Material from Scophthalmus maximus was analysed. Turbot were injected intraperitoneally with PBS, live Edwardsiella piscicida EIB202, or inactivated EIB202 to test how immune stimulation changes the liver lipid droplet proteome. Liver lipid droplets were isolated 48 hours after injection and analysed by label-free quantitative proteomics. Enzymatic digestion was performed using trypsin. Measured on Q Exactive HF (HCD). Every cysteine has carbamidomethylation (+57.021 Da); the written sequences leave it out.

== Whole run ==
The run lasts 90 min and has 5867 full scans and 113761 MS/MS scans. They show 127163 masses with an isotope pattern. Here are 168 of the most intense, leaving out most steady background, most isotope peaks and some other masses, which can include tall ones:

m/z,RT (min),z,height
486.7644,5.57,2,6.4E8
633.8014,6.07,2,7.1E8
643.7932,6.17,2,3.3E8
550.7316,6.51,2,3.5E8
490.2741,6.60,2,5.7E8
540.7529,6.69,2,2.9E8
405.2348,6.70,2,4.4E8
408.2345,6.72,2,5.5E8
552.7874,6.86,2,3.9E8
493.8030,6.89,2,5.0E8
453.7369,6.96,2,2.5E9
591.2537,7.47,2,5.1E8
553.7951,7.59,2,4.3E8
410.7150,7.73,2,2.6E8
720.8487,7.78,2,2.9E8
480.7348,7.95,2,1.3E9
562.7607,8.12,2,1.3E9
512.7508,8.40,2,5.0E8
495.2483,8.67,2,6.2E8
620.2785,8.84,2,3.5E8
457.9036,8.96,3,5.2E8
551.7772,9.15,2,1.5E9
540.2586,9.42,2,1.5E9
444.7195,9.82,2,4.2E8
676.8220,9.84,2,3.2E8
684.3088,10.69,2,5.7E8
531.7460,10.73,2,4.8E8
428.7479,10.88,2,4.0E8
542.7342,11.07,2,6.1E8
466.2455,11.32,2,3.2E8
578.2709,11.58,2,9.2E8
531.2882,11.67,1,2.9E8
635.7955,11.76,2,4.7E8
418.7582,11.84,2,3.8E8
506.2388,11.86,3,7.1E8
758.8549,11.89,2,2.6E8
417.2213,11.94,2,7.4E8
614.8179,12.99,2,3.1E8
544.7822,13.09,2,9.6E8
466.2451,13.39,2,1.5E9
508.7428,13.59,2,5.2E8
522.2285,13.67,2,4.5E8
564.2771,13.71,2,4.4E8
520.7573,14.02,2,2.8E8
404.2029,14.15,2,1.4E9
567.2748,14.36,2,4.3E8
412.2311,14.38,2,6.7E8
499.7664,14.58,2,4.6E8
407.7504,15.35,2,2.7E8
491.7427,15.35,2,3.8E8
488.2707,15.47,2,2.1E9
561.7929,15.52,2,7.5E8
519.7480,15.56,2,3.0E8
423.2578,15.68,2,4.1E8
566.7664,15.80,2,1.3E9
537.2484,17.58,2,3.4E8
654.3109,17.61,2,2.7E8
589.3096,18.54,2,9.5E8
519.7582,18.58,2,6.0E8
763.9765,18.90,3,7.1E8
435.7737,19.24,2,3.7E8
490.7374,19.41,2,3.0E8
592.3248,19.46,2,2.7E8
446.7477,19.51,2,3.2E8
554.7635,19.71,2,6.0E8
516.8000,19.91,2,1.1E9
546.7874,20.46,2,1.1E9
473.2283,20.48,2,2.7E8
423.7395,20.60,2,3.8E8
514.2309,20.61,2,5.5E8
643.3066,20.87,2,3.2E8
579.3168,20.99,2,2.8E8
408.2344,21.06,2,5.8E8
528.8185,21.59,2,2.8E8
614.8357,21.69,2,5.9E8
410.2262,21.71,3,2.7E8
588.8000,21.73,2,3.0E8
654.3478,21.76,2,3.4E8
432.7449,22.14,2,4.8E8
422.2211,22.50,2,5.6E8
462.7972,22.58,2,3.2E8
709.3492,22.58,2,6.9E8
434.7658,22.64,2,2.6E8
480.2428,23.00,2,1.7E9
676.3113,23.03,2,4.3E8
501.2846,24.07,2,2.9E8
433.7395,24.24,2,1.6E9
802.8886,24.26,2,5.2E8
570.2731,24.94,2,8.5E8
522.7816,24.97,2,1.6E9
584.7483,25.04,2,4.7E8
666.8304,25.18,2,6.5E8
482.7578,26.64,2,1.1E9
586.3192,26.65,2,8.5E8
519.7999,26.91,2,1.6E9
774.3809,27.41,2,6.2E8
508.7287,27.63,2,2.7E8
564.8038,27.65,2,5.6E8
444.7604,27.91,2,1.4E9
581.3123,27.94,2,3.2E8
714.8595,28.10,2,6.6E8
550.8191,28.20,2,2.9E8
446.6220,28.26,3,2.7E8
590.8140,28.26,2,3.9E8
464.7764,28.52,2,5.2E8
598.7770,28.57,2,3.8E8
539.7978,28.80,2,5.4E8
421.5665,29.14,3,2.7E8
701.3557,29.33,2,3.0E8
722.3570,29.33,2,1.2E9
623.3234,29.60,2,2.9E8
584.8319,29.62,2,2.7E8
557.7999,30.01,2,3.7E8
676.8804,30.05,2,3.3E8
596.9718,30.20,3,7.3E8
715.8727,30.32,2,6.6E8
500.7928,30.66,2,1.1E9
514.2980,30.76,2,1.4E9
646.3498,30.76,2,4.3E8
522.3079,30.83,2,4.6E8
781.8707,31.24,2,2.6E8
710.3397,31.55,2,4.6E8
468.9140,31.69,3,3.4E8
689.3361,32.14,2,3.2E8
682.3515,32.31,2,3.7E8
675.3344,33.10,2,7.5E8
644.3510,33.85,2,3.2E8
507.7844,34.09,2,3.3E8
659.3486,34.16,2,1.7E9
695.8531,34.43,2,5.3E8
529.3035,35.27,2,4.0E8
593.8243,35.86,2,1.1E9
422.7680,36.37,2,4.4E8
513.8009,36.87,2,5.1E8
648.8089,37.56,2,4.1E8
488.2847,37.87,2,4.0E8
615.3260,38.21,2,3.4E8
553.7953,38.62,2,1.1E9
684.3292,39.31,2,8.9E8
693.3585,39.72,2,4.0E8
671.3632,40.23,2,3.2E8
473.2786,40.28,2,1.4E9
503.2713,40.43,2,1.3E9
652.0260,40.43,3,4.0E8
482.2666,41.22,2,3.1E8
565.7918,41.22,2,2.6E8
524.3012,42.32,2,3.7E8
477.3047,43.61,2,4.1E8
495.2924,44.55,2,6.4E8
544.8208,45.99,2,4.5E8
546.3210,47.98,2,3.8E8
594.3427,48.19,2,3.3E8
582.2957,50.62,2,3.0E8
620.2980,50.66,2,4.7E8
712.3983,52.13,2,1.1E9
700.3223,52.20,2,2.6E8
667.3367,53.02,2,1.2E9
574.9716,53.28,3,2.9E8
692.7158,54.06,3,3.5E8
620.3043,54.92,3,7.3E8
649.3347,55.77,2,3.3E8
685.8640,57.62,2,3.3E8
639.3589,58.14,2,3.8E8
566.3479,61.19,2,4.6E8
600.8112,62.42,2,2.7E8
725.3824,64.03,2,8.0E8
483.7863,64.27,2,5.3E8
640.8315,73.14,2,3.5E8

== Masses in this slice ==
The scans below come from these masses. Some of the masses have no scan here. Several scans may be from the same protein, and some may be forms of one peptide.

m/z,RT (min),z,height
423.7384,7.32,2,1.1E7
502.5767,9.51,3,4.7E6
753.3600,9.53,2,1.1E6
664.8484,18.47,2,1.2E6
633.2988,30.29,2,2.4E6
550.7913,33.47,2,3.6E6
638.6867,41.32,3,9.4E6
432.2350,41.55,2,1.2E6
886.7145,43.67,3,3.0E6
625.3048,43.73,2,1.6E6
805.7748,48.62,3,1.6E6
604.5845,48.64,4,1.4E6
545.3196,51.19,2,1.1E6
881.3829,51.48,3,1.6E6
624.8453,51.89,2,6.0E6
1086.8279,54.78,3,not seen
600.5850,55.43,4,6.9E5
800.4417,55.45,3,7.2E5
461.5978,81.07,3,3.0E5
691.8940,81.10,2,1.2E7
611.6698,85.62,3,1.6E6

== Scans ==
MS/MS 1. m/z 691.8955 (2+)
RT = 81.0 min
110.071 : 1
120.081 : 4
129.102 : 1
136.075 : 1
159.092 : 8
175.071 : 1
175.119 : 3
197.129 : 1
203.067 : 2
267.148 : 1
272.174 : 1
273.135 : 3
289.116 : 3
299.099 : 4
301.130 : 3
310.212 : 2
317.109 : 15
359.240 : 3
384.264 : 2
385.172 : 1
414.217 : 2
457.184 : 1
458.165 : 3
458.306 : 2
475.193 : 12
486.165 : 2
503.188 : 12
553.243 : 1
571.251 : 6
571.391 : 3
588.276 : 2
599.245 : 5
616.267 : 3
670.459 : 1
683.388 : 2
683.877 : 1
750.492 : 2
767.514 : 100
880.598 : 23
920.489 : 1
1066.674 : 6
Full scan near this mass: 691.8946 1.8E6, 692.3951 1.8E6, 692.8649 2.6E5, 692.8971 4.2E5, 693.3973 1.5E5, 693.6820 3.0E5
Peak labels:
y1 +R: 175.119
y3 +AL: 359.240
y4 +V: 458.306
y5 +L: 571.391
y6 +V: 670.459
y7 +P: 767.514
y7²⁺: 384.264
y8 +L: 880.598
y9 +W: 1066.674
b2 +DS: 203.067
b3 +N: 317.109
b4 +W: 503.188
b5 +L: 616.267
y7-NH3: 750.492
b3-H2O: 299.099
b4-NH3: 486.165
b5-NH3: 599.245
a2: 175.071
a3: 289.116
a4: 475.193
a5: 588.276
precursor-NH3²⁺: 683.388
internal-PV: 197.129
internal-NW-CO: 273.135
internal-NW: 301.130
internal-LPV: 310.212
immonium W: 159.092
Likeliest peptide: DSNWLPVLVALR 99%

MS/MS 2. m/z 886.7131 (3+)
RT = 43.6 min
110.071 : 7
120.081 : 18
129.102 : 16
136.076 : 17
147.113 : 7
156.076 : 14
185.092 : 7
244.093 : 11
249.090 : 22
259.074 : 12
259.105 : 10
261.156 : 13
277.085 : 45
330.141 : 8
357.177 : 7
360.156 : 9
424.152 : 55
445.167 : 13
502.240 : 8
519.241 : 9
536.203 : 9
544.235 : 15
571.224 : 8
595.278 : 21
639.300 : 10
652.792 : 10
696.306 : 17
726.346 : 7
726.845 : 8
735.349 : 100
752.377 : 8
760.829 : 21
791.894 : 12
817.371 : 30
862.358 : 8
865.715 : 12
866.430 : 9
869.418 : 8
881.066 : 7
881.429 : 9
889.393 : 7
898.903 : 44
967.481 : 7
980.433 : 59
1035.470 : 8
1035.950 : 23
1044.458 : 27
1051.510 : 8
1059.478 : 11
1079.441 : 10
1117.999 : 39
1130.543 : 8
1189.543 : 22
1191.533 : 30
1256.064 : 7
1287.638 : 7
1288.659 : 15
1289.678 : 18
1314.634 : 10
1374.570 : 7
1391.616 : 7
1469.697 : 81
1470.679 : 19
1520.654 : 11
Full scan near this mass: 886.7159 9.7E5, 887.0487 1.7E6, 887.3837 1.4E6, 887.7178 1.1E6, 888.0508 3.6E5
Peak labels:
y1 +K: 147.113
y2 +N: 261.156
y4 +EE: 519.241
y8: 889.393
y11 +GSR: 1189.543
y11²⁺: 595.278
y12²⁺ +N(deam): 652.792
y13 +S: 1391.616
y13²⁺: 696.306
y14 +E: 1520.654
y14²⁺: 760.829
y15²⁺ +I: 817.371
y16²⁺ +Y: 898.903
y17²⁺ +Y: 980.433
y18²⁺ +Q: 1044.458
y19²⁺ +F: 1117.999
y20²⁺ +F: 1191.533
y21²⁺ +E: 1256.064
b2 +M(ox)E: 277.085
b3 +F: 424.152
b4 +F: 571.224
y1-H2O: 129.102
y13-NH3: 1374.570
y18-H2O²⁺: 1035.470
y18-NH3²⁺: 1035.950
b2-H2O: 259.074
b3-CH4SO: 360.156
a2: 249.090
internal-PS: 185.092
internal-EN: 244.093
immonium F: 120.081
immonium Y: 136.076
Likeliest peptide: M(ox)EFFQYYIESN(deam)GSRPSADEENK 99%

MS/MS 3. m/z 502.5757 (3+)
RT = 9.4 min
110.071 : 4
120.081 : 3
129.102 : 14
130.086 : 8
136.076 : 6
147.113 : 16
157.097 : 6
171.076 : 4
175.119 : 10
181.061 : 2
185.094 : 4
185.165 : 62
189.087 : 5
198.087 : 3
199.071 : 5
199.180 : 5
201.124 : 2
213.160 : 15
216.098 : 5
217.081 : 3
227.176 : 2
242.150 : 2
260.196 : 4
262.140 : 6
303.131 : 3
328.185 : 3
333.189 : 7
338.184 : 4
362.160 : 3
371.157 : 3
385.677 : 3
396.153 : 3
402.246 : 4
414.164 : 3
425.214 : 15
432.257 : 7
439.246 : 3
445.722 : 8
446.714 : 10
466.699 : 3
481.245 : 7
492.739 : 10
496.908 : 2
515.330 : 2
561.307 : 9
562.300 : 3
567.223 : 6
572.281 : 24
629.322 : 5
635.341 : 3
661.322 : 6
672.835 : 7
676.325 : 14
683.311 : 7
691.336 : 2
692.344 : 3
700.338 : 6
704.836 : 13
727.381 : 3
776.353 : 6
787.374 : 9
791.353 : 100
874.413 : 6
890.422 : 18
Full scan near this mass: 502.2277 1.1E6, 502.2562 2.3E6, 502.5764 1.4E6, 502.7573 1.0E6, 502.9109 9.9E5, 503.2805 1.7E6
Peak labels:
y1 +K: 147.113
y2 +L: 260.196
y5 +M(ox)DL: 635.341
y7²⁺ +NK: 439.246
y11²⁺: 661.322
y12²⁺ +S: 704.836
b2 +PS: 185.094
b4 +AD: 371.157
b10²⁺: 567.223
y1-H2O: 129.102
y1-NH3: 130.086
y11-CH4SO²⁺: 629.322
y12-CH4SO²⁺: 672.835
a2: 157.097
precursor-CH4SO³⁺: 481.245
precursor-NH3³⁺: 496.908
Likeliest peptide: PSADEENKM(ox)DLLK 90%

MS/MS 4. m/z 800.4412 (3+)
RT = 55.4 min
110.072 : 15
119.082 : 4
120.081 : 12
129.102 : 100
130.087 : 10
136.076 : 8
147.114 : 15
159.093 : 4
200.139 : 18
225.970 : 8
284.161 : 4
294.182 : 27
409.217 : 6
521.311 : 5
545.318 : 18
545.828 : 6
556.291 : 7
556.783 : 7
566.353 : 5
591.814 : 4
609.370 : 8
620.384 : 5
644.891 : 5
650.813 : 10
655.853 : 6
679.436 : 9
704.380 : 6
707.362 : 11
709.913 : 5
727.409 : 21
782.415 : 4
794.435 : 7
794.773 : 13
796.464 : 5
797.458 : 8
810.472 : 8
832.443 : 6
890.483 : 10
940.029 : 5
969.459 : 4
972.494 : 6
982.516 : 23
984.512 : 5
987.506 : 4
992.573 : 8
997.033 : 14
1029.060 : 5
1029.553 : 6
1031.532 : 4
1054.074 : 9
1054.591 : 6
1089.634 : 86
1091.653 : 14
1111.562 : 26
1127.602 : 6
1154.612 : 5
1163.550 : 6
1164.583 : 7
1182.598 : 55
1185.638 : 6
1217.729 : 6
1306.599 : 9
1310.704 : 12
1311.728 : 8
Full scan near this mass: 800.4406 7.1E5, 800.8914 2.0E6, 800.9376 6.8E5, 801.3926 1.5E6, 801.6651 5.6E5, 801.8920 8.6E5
Peak labels:
y1 +K: 147.114
y2 +F: 294.182
y4 +NI: 521.311
y5 +V: 620.384
y9: 992.573
y10 +P: 1089.634
y10²⁺: 545.318
y11 +K: 1217.729
y11²⁺: 609.370
y12²⁺ +A: 644.891
b5: 566.353
b6 +L: 679.436
b7 +M: 810.472
b9 +GD: 982.516
b10 +E: 1111.562
b10²⁺: 556.291
b11 +A: 1182.598
b11²⁺: 591.814
b12 +K: 1310.704
b12²⁺: 655.853
b13²⁺ +P: 704.380
b17²⁺: 890.483
b18²⁺ +V: 940.029
b19²⁺ +N: 997.033
y1-H2O: 129.102
y1-NH3: 130.087
b11-H2O: 1164.583
b16-NH3²⁺: 832.443
a11: 1154.612
precursor-H2O³⁺: 794.435
precursor-NH3³⁺: 794.773
internal-AK: 200.139
internal-PSV: 284.161
immonium F: 120.081
Likeliest peptide: RPVVNLMGDEAKPSVSVVNIFK 99%

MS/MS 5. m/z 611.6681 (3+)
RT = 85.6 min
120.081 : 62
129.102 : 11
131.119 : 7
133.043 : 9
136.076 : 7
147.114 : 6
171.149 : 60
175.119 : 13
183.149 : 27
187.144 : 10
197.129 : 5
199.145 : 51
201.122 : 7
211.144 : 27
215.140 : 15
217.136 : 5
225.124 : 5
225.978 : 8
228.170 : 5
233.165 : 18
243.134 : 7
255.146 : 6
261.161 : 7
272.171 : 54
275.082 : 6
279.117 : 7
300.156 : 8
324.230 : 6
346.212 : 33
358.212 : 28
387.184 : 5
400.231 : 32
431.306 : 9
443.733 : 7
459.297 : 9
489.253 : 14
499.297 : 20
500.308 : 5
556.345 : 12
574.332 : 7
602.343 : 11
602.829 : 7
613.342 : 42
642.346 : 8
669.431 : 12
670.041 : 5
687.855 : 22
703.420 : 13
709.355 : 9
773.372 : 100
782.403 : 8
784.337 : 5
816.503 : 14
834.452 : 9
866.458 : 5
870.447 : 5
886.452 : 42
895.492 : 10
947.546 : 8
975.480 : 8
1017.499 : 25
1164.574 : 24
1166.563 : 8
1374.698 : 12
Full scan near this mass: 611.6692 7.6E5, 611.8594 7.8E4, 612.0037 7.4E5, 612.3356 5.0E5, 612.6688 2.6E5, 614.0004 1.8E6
Peak labels:
y1 +R: 175.119
y2 +P: 272.171
y3 +Q: 400.231
y4 +V: 499.297
y5 +N: 613.342
y6 +C: 773.372
y6²⁺: 387.184
y7 +L: 886.452
y7²⁺: 443.733
y8 +M: 1017.499
y9 +F: 1164.574
y11 +PL: 1374.698
y11²⁺: 687.855
b2 +VV: 199.145
b3 +F: 346.212
b4 +I: 459.297
b5 +P: 556.345
b6 +L: 669.431
b7 +F: 816.503
b8 +M: 947.546
y2-NH3: 255.146
a2: 171.149
internal-IP-CO: 183.149
internal-IP: 211.144
internal-FI-CO: 233.165
internal-FI: 261.161
internal-CN: 275.082
internal-FM: 279.117
internal-IPL: 324.230
internal-FIP: 358.212
internal-PLFM: 489.253
immonium F: 120.081
immonium C(cam): 133.043
Likeliest peptide: VVFIPLFMLCNVQPR 99%

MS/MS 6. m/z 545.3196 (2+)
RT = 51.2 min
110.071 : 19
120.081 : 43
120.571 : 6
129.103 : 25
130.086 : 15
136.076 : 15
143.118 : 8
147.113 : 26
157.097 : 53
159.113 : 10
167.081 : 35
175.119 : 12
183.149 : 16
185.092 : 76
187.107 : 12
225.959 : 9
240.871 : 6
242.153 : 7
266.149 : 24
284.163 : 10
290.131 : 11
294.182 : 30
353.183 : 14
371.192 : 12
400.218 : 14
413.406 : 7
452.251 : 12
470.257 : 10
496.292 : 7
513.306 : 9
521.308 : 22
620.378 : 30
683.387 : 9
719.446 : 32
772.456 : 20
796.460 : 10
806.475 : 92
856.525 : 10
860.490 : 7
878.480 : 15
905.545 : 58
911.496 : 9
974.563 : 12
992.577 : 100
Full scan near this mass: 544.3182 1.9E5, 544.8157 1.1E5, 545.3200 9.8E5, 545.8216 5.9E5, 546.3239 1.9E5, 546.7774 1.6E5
Against scan 4, the neutral mass is about 1309.68 Da lighter. The peaks in common include that scan's y1, y2, y4, y5 and y9.
Peak labels:
y1 +K: 147.113
y2 +F: 294.182
y4 +NI: 521.308
y5 +V: 620.378
y6 +V: 719.446
y7 +S: 806.475
y8 +V: 905.545
y9 +S: 992.577
b2 +PS: 185.092
b3 +V: 284.163
b4 +S: 371.192
b5 +V: 470.257
b8 +VNI: 796.460
y1-H2O: 129.103
y1-NH3: 130.086
y9-H2O: 974.563
b2-H2O: 167.081
b3-H2O: 266.149
b4-H2O: 353.183
b5-H2O: 452.251
a2: 157.097
internal-SV-CO: 159.113
internal-SV: 187.107
internal-SVVN: 400.218
immonium F: 120.081
Likeliest peptide: PSVSVVNIFK 99%

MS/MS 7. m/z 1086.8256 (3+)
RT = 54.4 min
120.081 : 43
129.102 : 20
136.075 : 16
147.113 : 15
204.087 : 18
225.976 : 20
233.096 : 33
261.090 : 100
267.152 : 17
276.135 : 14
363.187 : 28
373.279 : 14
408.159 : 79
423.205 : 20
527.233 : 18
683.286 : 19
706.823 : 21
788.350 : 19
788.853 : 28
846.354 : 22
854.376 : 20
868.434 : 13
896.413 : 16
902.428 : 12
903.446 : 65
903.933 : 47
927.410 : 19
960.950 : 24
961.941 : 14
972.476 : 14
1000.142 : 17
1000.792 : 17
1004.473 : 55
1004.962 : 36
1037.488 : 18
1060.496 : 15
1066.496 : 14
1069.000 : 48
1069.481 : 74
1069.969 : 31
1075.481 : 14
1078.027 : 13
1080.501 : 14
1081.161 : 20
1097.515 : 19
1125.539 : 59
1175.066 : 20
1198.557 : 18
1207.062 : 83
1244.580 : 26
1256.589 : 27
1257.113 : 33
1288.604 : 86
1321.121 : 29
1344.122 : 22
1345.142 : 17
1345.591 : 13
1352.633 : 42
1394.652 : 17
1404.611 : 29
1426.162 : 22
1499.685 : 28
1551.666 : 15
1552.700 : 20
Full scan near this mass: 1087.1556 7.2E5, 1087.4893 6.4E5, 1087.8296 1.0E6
Peak labels:
y1 +K: 147.113
y3 +LL: 373.279
y16²⁺: 903.446
y17²⁺ +N(deam): 960.950
y18²⁺ +S: 1004.473
y19²⁺ +E: 1069.000
y20²⁺ +I: 1125.539
y21²⁺ +Y: 1207.062
y22²⁺ +Y: 1288.604
y23²⁺ +Q: 1352.633
y24²⁺ +F: 1426.162
y25²⁺ +F: 1499.685
b2 +ME: 261.090
b3 +F: 408.159
b5 +FQ: 683.286
b6 +Y: 846.354
y1-H2O: 129.102
y18-CH4SO²⁺: 972.476
y19-NH3²⁺: 1060.496
y21-CH4SO²⁺: 1175.066
y21-NH3²⁺: 1198.557
y23-NH3²⁺: 1344.122
a2: 233.096
precursor-NH3³⁺: 1081.161
internal-FQ: 276.135
internal-FFQ: 423.205
immonium F: 120.081
immonium Y: 136.075
Likeliest peptide: MEFFQYYIESN(deam)GSRPSADEENKM(ox)DLLK 65%; or MEFFQYYIESNGSRPSADEEN(deam)KM(ox)DLLK 10%; or another sequence or form 25%

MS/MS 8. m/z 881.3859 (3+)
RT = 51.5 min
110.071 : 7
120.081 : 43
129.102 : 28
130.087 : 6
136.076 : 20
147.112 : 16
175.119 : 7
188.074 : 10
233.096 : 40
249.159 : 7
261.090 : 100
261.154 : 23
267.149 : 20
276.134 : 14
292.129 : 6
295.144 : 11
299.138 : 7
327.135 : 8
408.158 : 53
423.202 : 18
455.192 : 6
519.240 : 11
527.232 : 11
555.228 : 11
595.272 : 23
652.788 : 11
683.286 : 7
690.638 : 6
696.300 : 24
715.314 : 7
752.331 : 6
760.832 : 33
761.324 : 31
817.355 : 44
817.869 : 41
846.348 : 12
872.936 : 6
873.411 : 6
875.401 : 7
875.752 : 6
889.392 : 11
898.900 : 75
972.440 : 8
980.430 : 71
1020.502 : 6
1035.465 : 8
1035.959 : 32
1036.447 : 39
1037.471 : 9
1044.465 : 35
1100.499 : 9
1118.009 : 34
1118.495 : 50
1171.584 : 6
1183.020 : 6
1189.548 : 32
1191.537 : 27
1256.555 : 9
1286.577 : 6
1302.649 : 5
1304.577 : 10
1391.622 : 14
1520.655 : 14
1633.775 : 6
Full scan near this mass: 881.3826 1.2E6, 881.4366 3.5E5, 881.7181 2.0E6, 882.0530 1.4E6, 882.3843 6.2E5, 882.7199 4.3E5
Compared with scan 2, this peptide measures about 15.98 Da lighter. Recurring here: scan 2's y14, y14²⁺, y15²⁺, y16²⁺, y17²⁺, y18²⁺, y19²⁺ and y20²⁺.
Peak labels:
y1 +K: 147.112
y2 +N: 261.154
y4 +EE: 519.240
y8: 889.392
y11 +GSR: 1189.548
y11²⁺: 595.272
y12 +N(deam): 1304.577
y12²⁺: 652.788
y13 +S: 1391.622
y13²⁺: 696.300
y14 +E: 1520.655
y14²⁺: 760.832
y15²⁺ +I: 817.355
y16²⁺ +Y: 898.900
y17²⁺ +Y: 980.430
y18²⁺ +Q: 1044.465
y19²⁺ +F: 1118.009
y20²⁺ +F: 1191.537
b2 +ME: 261.090
b3 +F: 408.158
b4 +F: 555.228
b5 +Q: 683.286
b6 +Y: 846.348
y1-H2O: 129.102
y1-NH3: 130.087
y12-H2O: 1286.577
y18-H2O²⁺: 1035.465
y18-NH3²⁺: 1035.959
y20-NH3²⁺: 1183.020
a2: 233.096
a4: 527.232
internal-FF-CO: 267.149
internal-FQ: 276.134
internal-QY: 292.129
internal-FF: 295.144
internal-YY-CO: 299.138
internal-YY: 327.135
internal-FFQ: 423.202
internal-QYY: 455.192
immonium F: 120.081
immonium Y: 136.076
Likeliest peptide: MEFFQYYIESN(deam)GSRPSADEENK 99%

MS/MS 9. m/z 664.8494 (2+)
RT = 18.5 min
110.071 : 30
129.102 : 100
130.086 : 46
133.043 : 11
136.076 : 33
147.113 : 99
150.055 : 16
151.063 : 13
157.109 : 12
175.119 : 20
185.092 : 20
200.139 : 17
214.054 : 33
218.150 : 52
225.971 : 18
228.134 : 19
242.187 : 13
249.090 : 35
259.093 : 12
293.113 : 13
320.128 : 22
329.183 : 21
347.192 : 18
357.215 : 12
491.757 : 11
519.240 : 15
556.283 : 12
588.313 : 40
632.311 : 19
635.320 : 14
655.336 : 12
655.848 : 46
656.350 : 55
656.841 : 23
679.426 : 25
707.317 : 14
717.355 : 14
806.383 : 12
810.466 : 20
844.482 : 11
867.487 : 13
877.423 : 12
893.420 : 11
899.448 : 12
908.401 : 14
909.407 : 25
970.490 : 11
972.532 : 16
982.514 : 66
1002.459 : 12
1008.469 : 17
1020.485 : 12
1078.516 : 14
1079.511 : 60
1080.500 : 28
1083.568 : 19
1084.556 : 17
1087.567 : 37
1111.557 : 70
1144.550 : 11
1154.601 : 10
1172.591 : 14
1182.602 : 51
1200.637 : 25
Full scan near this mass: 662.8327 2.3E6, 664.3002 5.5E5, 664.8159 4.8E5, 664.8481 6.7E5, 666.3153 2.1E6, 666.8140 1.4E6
Against scan 4, this peptide measures about 1070.62 Da lighter. The peaks in common include scan 4's b6, b7, b9, b10, b10²⁺, b11 and y1.
Peak labels:
y1 +K: 147.113
y2 +A: 218.150
y3 +E: 347.192
y5 +GD: 519.240
y11: 1172.591
b6: 679.426
b7 +M: 810.466
b8 +G: 867.487
b9 +D: 982.514
b9²⁺: 491.757
b10 +E: 1111.557
b10²⁺: 556.283
b11 +A: 1182.602
y1-H2O: 129.102
y1-NH3: 130.086
y2-H2O: 200.139
y3-H2O: 329.183
a10: 1083.568
a11: 1154.601
precursor-H2O²⁺: 655.848
internal-NL: 228.134
precursor-H2O²⁺ 13C: 656.350
Likeliest peptide: RPVVNLMGDEAK 99%

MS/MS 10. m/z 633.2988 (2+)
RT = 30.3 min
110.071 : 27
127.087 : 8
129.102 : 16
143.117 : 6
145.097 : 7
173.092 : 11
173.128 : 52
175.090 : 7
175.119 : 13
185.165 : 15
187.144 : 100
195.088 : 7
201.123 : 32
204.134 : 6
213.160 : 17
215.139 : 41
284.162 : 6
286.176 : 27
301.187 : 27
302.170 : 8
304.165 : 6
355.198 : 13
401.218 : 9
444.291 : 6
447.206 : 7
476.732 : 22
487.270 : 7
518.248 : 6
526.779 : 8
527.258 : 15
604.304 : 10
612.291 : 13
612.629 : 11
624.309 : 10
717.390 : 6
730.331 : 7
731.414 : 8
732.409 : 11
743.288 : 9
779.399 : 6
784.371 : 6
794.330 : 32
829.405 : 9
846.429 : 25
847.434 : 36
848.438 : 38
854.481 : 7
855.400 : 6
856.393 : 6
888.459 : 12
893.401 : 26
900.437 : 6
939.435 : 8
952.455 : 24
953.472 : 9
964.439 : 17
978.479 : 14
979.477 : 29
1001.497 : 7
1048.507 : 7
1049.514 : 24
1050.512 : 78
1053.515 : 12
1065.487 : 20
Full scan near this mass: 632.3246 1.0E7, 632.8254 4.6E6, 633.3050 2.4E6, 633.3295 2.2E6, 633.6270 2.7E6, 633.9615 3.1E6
Peak labels:
y2 +GK: 204.134
y3 +P: 301.187
y4 +W: 487.270
y6 +CM(ox): 794.330
y7 +V: 893.401
y7²⁺: 447.206
y8 +A: 964.439
y9 +T: 1065.487
b2 +SL: 201.123
b3 +T: 302.170
y1-H2O: 129.102
y6-CH4SO: 730.331
y7-CH4SO: 829.405
y8-CH4SO: 900.437
b3-H2O: 284.162
b4-H2O: 355.198
a2: 173.128
internal-LTA: 286.176
Likeliest peptide: SLTAVCM(ox)WPGK 90%

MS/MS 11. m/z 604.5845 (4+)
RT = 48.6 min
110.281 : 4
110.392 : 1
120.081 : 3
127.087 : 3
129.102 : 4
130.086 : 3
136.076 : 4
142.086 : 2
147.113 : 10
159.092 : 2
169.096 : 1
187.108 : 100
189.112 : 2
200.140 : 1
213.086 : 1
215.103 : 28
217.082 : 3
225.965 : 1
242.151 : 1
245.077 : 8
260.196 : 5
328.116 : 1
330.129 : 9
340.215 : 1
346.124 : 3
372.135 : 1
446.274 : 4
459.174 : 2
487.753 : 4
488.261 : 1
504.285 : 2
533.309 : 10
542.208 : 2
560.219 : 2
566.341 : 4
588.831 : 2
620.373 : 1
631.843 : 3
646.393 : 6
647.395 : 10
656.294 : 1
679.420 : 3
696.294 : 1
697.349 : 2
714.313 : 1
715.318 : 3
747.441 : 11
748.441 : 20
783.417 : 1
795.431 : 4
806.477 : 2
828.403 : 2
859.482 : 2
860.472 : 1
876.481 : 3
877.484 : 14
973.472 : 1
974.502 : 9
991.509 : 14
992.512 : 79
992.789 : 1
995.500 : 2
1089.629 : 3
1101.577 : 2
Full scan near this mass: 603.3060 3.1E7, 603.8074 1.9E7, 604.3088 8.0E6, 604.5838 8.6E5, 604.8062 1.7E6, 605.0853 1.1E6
Relative to scan 4, this peptide measures about 16.01 Da heavier. Recurring here: that scan's b5, b6, y1, y5 and y10.
Peak labels:
y1 +K: 147.113
y5: 620.373
y7 +SV: 806.477
y10 +PSV: 1089.629
y15²⁺: 795.431
b5: 566.341
b6 +L: 679.420
b6²⁺: 340.215
y1-H2O: 129.102
y1-NH3: 130.086
y4-NH3: 504.285
immonium F: 120.081
Likeliest peptide: RPVVNLM(ox)GDEAKPSVSVVNIFK 90%
Likely interfering peptide: DVDETISWIK (2+, m/z 603.30): b2 215.103, y2 260.196, b3 330.129, y3 446.274, b4 459.174, y4 533.309, b5 560.219, y5 646.393, y6 747.441, y7 876.481, y8 991.509

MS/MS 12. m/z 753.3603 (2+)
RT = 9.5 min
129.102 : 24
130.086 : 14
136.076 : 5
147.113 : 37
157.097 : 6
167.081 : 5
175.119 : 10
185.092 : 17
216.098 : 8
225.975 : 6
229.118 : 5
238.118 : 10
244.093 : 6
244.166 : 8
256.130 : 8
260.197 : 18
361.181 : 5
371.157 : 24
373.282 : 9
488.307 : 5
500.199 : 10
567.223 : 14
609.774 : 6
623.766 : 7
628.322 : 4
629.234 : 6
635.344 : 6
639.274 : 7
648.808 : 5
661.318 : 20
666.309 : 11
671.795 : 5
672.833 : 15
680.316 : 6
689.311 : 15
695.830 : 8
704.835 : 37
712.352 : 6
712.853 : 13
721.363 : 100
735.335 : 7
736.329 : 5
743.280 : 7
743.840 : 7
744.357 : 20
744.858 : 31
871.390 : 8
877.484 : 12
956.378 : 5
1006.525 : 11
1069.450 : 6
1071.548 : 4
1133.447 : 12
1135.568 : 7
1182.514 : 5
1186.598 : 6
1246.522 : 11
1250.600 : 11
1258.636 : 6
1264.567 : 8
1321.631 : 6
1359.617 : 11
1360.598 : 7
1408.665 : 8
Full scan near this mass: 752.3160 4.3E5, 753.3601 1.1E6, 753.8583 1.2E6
The same neutral mass as scan 3, in a different charge state and at about the same time. The peaks in common include that scan's b2, b4, b10²⁺, y1, y2, y5, y11²⁺ and y12²⁺.
Peak labels:
y1 +K: 147.113
y2 +L: 260.197
y3 +L: 373.282
y4 +D: 488.307
y5 +M(ox): 635.344
y7 +NK: 877.484
y8 +E: 1006.525
y9 +E: 1135.568
y10 +D: 1250.600
y11 +A: 1321.631
y11²⁺: 661.318
y12 +S: 1408.665
y12²⁺: 704.835
b2 +PS: 185.092
b3 +A: 256.130
b4 +D: 371.157
b5 +E: 500.199
b6 +E: 629.234
b7 +N: 743.280
b8 +K: 871.390
b10 +M(ox)D: 1133.447
b10²⁺: 567.223
b11 +L: 1246.522
b11²⁺: 623.766
b12 +L: 1359.617
b12²⁺: 680.316
y1-H2O: 129.102
y1-NH3: 130.086
y10-CH4SO: 1186.598
y12-CH4SO²⁺: 672.833
y12-H2O²⁺: 695.830
b2-H2O: 167.081
b3-H2O: 238.118
b10-CH4SO: 1069.450
b12-NH3²⁺: 671.795
a2: 157.097
precursor-CH4SO²⁺: 721.363
precursor-H2O²⁺: 744.357
precursor-NH3²⁺: 744.858
internal-EN-CO: 216.098
internal-DL: 229.118
internal-EN: 244.093
Likeliest peptide: PSADEENKM(ox)DLLK 99%

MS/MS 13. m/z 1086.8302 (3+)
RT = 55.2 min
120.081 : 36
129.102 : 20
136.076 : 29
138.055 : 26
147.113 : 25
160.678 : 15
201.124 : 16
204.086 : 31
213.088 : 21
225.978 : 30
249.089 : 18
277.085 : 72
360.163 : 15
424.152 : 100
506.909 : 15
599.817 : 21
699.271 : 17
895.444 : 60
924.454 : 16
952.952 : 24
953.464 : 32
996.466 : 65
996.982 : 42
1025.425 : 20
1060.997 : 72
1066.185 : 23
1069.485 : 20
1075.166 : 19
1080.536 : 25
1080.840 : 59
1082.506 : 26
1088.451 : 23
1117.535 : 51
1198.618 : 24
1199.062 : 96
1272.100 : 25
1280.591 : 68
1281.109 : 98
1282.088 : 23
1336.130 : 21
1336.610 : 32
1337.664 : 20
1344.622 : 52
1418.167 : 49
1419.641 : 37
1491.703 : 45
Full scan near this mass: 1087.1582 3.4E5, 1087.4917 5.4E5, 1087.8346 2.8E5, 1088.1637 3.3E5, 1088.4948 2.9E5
Compared with scan 2, this peptide measures about 600.35 Da heavier. Recurring here: scan 2's b2, b3 and y1. Shifted by that mass, divided by the ion's charge: that scan's y11²⁺ to 895.444 (y16²⁺ here), y12²⁺ to 952.952 (y17²⁺ here), y13²⁺ to 996.466 (y18²⁺ here), y14²⁺ to 1060.997 (y19²⁺ here), y15²⁺ to 1117.535 (y20²⁺ here).
Peak labels:
y1 +K: 147.113
y16²⁺: 895.444
y17²⁺ +N(deam): 952.952
y18²⁺ +S: 996.466
y19²⁺ +E: 1060.997
y20²⁺ +I: 1117.535
y21²⁺ +Y: 1199.062
y22²⁺ +Y: 1280.591
y23²⁺ +Q: 1344.622
y24²⁺ +F: 1418.167
y25²⁺ +F: 1491.703
b2 +M(ox)E: 277.085
b3 +F: 424.152
b5 +FQ: 699.271
b7 +YY: 1025.425
y1-H2O: 129.102
y22-NH3²⁺: 1272.100
y23-NH3²⁺: 1336.130
b2-CH4SO: 213.088
a2: 249.089
precursor-H2O³⁺: 1080.840
immonium F: 120.081
immonium Y: 136.076
Likeliest peptide: M(ox)EFFQYYIESN(deam)GSRPSADEENKMDLLK 85%; or another sequence or form 15%

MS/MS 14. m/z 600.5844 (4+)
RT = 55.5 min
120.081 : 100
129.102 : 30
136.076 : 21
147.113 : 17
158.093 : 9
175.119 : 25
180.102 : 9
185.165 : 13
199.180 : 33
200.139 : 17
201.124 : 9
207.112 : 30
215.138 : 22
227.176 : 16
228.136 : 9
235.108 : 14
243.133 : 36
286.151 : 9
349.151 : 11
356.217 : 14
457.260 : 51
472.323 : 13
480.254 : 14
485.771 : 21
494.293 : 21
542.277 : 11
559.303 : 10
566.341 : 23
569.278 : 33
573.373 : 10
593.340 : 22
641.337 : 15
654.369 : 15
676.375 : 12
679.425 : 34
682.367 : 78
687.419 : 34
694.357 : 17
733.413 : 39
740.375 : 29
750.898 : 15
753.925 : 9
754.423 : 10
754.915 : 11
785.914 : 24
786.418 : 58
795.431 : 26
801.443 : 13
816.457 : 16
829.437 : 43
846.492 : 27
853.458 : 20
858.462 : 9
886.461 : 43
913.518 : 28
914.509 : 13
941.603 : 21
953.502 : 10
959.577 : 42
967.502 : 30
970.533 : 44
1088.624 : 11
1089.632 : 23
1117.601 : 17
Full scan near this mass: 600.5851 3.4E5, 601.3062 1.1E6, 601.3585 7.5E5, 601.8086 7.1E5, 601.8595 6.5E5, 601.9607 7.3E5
The same neutral mass as scan 4, at another charge and at about the same time. Recurring here: that scan's b5, b6, y1 and y10.
Peak labels:
y1 +K: 147.113
y10: 1089.632
y15²⁺: 795.431
b5: 566.341
b6 +L: 679.425
y1-H2O: 129.102
y15-H2O²⁺: 786.418
immonium F: 120.081
Likeliest peptide: RPVVNLMGDEAKPSVSVVNIFK 60%; or another sequence or form 40%
Likely interfering peptide: REPWLFGPENTALIR (3+, m/z 600.33): y1 175.119, b2 286.151, y4 472.323, y5 573.373, b5 682.367, y6 687.419, y7 816.457, b6 829.437, b7 886.461, y9 970.533, y10 1117.601

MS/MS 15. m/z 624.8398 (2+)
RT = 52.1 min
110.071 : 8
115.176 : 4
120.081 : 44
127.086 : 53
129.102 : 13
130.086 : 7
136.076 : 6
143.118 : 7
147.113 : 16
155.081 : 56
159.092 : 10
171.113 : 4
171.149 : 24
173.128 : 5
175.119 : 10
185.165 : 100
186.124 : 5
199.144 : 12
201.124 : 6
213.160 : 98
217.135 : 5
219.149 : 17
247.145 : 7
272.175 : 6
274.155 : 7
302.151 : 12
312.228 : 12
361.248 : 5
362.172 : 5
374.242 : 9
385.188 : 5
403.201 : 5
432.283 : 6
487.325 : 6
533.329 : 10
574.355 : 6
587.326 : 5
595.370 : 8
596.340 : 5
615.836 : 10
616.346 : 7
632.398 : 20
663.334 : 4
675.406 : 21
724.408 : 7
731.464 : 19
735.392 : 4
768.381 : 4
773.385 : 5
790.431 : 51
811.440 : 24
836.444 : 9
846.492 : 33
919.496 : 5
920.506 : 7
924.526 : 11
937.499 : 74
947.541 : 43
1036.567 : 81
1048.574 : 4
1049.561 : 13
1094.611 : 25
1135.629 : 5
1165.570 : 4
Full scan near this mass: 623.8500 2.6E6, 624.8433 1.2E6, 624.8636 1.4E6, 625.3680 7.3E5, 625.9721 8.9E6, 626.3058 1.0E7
Peak labels:
y1 +K: 147.113
y3 +TL: 361.248
y4 +A: 432.283
y5 +T: 533.329
y6 +V: 632.398
y7 +V: 731.464
y8 +D: 846.492
y9 +T: 947.541
y10 +F: 1094.611
y11²⁺ +P: 596.340
b2 +GP: 155.081
b3 +F: 302.151
b4 +T: 403.201
y1-H2O: 129.102
y1-NH3: 130.086
y11-H2O²⁺: 587.326
b4-H2O: 385.188
a2: 127.086
a3: 274.155
precursor-H2O²⁺: 615.836
immonium F: 120.081
Likeliest peptide: GPFTDVVTATLK 90%
Likely interfering peptide: LVVFDTSLQVK (2+, m/z 624.86): b2 213.160, b3 312.228, y3 374.242, y4 487.325, y5 574.355, y6 675.406, y7 790.431, y8 937.499, y9 1036.567, y10 1135.629

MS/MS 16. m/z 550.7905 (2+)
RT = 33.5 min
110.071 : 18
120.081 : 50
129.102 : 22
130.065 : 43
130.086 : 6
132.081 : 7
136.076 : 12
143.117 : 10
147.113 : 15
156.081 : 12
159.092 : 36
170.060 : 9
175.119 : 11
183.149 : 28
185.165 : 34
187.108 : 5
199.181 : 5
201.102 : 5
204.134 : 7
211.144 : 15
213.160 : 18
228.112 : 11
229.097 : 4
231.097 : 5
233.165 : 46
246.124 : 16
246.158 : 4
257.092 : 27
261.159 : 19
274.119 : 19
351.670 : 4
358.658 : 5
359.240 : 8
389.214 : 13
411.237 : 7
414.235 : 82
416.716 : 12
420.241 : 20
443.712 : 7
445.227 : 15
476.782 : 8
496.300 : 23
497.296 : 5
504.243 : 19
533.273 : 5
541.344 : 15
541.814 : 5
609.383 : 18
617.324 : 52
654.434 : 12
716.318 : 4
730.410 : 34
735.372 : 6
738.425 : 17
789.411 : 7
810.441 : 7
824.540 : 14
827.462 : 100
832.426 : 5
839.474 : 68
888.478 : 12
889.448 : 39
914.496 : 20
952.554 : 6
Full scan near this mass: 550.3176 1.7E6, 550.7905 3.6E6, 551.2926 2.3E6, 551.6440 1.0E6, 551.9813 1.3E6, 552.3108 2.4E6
Peak labels:
y1 +K: 147.113
y2 +G: 204.134
y4 +NA: 389.214
y5 +D: 504.243
y6 +L: 617.324
y7 +L: 730.410
y8 +P: 827.462
y8²⁺: 414.235
y9 +S: 914.496
b2 +WS: 274.119
y1-H2O: 129.102
y1-NH3: 130.086
y2-NH3: 187.108
y8-NH3: 810.441
a2: 246.124
immonium W: 159.092
Likeliest peptide: WSPLLDNAGK 99%
Likely interfering peptide: FLTEIHLAR (2+, m/z 550.32): y1 175.119, y2 246.158, b2 261.159, y3 359.240, y4 496.300, y5 609.383, y6 738.425, y7 839.474, y8 952.554

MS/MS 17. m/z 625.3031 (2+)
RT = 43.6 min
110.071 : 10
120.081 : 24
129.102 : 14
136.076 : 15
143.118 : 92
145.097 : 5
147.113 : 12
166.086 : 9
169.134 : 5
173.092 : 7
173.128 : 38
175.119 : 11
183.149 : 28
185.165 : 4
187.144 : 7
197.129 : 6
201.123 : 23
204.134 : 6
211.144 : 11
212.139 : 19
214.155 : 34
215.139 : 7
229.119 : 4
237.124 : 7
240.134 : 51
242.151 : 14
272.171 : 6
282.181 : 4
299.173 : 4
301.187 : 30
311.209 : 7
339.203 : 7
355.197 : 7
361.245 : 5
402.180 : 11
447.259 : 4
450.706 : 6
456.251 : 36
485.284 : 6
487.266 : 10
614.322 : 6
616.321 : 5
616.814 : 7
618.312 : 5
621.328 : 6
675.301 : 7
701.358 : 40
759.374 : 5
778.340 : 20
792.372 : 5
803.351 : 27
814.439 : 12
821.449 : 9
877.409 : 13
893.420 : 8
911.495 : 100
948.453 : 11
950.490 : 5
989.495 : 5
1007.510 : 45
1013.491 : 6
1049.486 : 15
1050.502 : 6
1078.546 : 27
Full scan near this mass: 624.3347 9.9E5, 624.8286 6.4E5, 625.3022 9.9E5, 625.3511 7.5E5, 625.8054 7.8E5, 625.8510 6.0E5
Relative to scan 10, the neutral mass is about 15.99 Da lighter. Shared peaks include scan 10's b2, y2, y3 and y4. Shifted by that mass: scan 10's y6 to 778.340, y7 to 877.409, y8 to 948.453, y9 to 1049.486.
Peak labels:
y1 +K: 147.113
y2 +G: 204.134
y3 +P: 301.187
y4 +W: 487.266
y5 +M: 618.312
y6 +C: 778.340
y7 +V: 877.409
y8 +A: 948.453
y9 +T: 1049.486
b2 +SL: 201.123
y1-H2O: 129.102
b4-H2O: 355.197
a2: 173.128
Likeliest peptide: SLTAVCMWPGK 90%

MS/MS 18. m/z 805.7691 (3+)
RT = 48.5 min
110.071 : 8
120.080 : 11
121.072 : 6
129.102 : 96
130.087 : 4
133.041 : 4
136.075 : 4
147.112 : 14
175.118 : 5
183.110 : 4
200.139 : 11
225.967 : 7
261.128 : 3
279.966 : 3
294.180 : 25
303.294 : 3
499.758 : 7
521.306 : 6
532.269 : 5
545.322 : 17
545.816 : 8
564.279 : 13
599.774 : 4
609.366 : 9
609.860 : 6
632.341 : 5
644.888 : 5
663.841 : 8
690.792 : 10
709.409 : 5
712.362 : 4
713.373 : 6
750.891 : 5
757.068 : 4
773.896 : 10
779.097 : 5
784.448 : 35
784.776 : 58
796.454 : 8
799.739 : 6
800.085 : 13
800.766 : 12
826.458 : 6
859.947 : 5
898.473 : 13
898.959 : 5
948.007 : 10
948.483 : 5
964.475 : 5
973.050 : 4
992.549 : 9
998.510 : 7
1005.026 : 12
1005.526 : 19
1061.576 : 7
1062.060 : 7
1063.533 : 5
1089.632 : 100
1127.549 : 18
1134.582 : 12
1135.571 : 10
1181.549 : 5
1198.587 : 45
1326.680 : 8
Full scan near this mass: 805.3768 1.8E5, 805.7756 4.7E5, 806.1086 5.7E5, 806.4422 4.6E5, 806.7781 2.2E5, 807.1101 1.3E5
Against scan 4, this peptide measures about 15.98 Da heavier. Recurring here: scan 4's y1, y2, y4, y10, y10²⁺, y11²⁺ and y12²⁺. Shifted by that mass, divided by the ion's charge: scan 4's b7 to 826.458, b9 to 998.510, b10 to 1127.549, b10²⁺ to 564.279, b11 to 1198.587.
Peak labels:
y1 +K: 147.112
y2 +F: 294.180
y4 +NI: 521.306
y10: 1089.632
y10²⁺: 545.322
y11²⁺ +K: 609.366
y12²⁺ +A: 644.888
y13²⁺ +E: 709.409
b7: 826.458
b9 +GD: 998.510
b9²⁺: 499.758
b10 +E: 1127.549
b10²⁺: 564.279
b11 +A: 1198.587
b12 +K: 1326.680
b12²⁺: 663.841
b17²⁺: 898.473
b18²⁺ +V: 948.007
b19²⁺ +N: 1005.026
b20²⁺ +I: 1061.576
y1-H2O: 129.102
y1-NH3: 130.087
y16-H2O²⁺: 859.947
b11-CH4SO: 1134.582
b11-NH3: 1181.549
internal-AK: 200.139
internal-LM(ox): 261.128
immonium F: 120.080
b19²⁺ 13C: 1005.526
Likeliest peptide: RPVVNLM(ox)GDEAKPSVSVVNIFK 90%

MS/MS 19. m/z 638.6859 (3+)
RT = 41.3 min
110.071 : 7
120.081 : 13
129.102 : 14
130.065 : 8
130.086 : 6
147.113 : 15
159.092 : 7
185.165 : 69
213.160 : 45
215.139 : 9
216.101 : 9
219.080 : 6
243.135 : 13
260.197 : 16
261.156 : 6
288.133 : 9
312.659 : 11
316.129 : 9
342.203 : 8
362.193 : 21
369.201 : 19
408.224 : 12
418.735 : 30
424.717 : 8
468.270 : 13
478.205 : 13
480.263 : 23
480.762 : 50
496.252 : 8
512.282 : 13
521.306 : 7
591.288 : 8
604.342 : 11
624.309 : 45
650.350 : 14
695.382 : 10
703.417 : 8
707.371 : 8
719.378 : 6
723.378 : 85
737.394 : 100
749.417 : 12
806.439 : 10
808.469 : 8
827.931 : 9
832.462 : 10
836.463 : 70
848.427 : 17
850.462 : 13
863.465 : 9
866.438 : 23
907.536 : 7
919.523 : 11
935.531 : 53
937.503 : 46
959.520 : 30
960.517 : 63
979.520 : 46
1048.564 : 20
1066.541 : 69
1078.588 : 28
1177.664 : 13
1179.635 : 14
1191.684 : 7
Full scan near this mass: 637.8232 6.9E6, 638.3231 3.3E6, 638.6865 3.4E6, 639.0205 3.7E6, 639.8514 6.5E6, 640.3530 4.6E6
Peak labels:
y1 +K: 147.113
y2 +L: 260.197
y4 +HD: 512.282
y6 +PQ: 737.394
y6²⁺: 369.201
y7 +E: 866.438
y8 +L: 979.520
y9 +V: 1078.588
y10 +L: 1191.684
b4: 496.252
b5 +Q: 624.309
b5²⁺: 312.659
b6 +V: 723.378
b6²⁺: 362.193
b7 +L: 836.463
b7²⁺: 418.735
b8 +V: 935.531
b8²⁺: 468.270
b10 +LE: 1177.664
b14²⁺: 827.931
y1-H2O: 129.102
y1-NH3: 130.086
y6-H2O: 719.378
y7-H2O: 848.427
y7-H2O²⁺: 424.717
a6: 695.382
a7: 808.469
a8: 907.536
internal-VL-CO: 185.165
internal-VL: 213.160
internal-LE-CO: 215.139
internal-LE: 243.135
internal-VLE: 342.203
internal-PQHD: 478.205
internal-PQHDL: 591.288
immonium H: 110.071
Likeliest peptide: (ac)-ARPEQVLVLEPQHDLK 99%

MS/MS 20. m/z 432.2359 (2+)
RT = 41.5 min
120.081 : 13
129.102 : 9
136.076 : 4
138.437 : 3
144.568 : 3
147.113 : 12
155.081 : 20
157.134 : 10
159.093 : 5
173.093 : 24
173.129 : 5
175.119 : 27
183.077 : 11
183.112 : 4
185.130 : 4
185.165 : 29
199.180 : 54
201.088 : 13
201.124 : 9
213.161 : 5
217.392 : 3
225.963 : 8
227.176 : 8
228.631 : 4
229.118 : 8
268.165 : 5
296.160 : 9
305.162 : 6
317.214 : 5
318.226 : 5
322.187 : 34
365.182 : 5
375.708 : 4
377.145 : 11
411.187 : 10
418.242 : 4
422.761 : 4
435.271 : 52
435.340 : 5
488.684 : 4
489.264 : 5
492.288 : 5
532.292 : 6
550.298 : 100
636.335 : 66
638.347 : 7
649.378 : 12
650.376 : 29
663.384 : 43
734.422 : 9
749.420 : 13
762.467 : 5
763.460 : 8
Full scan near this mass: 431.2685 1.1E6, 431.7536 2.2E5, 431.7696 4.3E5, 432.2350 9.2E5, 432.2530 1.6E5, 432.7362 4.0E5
Peak labels:
y1 +R: 175.119
y2 +F: 322.187
y3 +L: 435.271
y4 +D: 550.298
y5 +L: 663.384
y6 +A: 734.422
b2 +EA: 201.088
y2-NH3: 305.162
y3-NH3: 418.242
y4-H2O: 532.292
b2-H2O: 183.077
b3-H2O: 296.160
b4-H2O: 411.187
a2: 173.093
internal-AL-CO: 157.134
internal-AL: 185.130
internal-LD-CO: 201.124
internal-LD: 229.118
immonium F: 120.081
Likeliest peptide: EALDLFR 99%

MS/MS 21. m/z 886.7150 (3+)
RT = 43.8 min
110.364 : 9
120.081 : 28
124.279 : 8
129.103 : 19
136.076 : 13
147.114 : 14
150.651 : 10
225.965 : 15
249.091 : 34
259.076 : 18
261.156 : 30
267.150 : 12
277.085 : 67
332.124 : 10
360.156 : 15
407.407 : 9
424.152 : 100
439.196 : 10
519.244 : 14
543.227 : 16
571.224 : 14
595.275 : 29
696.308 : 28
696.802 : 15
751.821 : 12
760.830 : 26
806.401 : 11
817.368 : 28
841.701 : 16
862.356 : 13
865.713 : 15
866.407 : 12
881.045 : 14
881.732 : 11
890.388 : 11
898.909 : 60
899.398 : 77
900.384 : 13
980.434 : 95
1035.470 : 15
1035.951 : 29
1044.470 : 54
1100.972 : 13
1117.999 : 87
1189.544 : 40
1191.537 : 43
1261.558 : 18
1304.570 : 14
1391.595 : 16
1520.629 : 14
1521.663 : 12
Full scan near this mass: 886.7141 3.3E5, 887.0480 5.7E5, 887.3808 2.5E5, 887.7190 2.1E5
The same precursor as scan 2 and at about the same time. The peaks in common include that scan's y14, y14²⁺, y15²⁺, y16²⁺, y17²⁺, y18²⁺, y19²⁺ and y20²⁺.
Peak labels:
y1 +K: 147.114
y2 +N: 261.156
y4 +EE: 519.244
y11: 1189.544
y11²⁺: 595.275
y12 +N(deam): 1304.570
y13 +S: 1391.595
y13²⁺: 696.308
y14 +E: 1520.629
y14²⁺: 760.830
y15²⁺ +I: 817.368
y16²⁺ +Y: 898.909
y17²⁺ +Y: 980.434
y18²⁺ +Q: 1044.470
y19²⁺ +F: 1117.999
y20²⁺ +F: 1191.537
b2 +M(ox)E: 277.085
b3 +F: 424.152
b4 +F: 571.224
b6 +QY: 862.356
y1-H2O: 129.103
y14-H2O²⁺: 751.821
y16-NH3²⁺: 890.388
y18-H2O²⁺: 1035.470
y18-NH3²⁺: 1035.951
b2-H2O: 259.076
b3-CH4SO: 360.156
a2: 249.091
a4: 543.227
precursor-NH3³⁺: 881.045
internal-FQY: 439.196
immonium F: 120.081
immonium Y: 136.076
Likeliest peptide: M(ox)EFFQYYIESN(deam)GSRPSADEENK 99%

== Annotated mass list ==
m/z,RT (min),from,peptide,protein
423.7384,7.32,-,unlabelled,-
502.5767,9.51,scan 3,PSADEENKM(ox)DLLK,Equilibrative nucleoside transporter 1-like (A0A8D3E4Y4)
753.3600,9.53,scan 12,PSADEENKM(ox)DLLK,Equilibrative nucleoside transporter 1-like (A0A8D3E4Y4)
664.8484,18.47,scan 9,RPVVNLMGDEAK,Equilibrative nucleoside transporter 1-like (A0A8D3E4Y4)
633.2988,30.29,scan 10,SLTAVCM(ox)WPGK,Equilibrative nucleoside transporter 1-like (A0A8D3E4Y4)
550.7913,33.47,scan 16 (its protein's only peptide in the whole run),WSPLLDNAGK,Placenta-specific protein 9 (A0A6A4S2E4) (rests on one peptide)
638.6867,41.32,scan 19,(ac)-ARPEQVLVLEPQHDLK,Guanine nucleotide-binding protein G(s) subunit alpha (A0A8K1PTZ5)
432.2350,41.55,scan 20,EALDLFR,a variant or close relative of Guanine nucleotide-binding protein G(s) subunit alpha (A0A8K1PTZ5)
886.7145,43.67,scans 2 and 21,M(ox)EFFQYYIESN(deam)GSRPSADEENK,Equilibrative nucleoside transporter 1-like (A0A8D3E4Y4)
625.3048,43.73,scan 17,SLTAVCMWPGK,Equilibrative nucleoside transporter 1-like (A0A8D3E4Y4)
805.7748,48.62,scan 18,RPVVNLM(ox)GDEAKPSVSVVNIFK,Equilibrative nucleoside transporter 1-like (A0A8D3E4Y4)
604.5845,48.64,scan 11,RPVVNLM(ox)GDEAKPSVSVVNIFK,Equilibrative nucleoside transporter 1-like (A0A8D3E4Y4)
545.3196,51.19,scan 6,PSVSVVNIFK,Equilibrative nucleoside transporter 1-like (A0A8D3E4Y4)
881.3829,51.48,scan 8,MEFFQYYIESN(deam)GSRPSADEENK,Equilibrative nucleoside transporter 1-like (A0A8D3E4Y4)
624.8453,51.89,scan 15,GPFTDVVTATLK,Guanine nucleotide-binding protein G(s) subunit alpha (A0A8K1PTZ5)
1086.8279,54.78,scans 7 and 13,M(ox)EFFQYYIESN(deam)GSRPSADEENKMDLLK,Equilibrative nucleoside transporter 1-like (A0A8D3E4Y4)
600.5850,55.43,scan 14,RPVVNLMGDEAKPSVSVVNIFK (uncertain),"Equilibrative nucleoside transporter 1-like (A0A8D3E4Y4), if the peptide is right"
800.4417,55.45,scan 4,RPVVNLMGDEAKPSVSVVNIFK,Equilibrative nucleoside transporter 1-like (A0A8D3E4Y4)
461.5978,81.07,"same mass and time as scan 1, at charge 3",DSNWLPVLVALR,Equilibrative nucleoside transporter 1-like (A0A8D3E4Y4)
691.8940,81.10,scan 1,DSNWLPVLVALR,Equilibrative nucleoside transporter 1-like (A0A8D3E4Y4)
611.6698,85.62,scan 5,VVFIPLFMLCNVQPR,Equilibrative nucleoside transporter 1-like (A0A8D3E4Y4)

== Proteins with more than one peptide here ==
- Scans 1, 2, 3, 4, 5, 6, 8, 9, 10, 11, 12, 13, 17, 18 and 21: 9 peptides of Equilibrative nucleoside transporter 1-like (LOC118283633, A0A8D3E4Y4). These scans cover residues 315-341, 349-370 and 429-466 of its 539 residues. Scans 7 and 14 may belong here too.
- Scans 15, 19 and 20: 3 peptides of Guanine nucleotide-binding protein G(s) subunit alpha (A0A8K1PTZ5) or of its close relatives.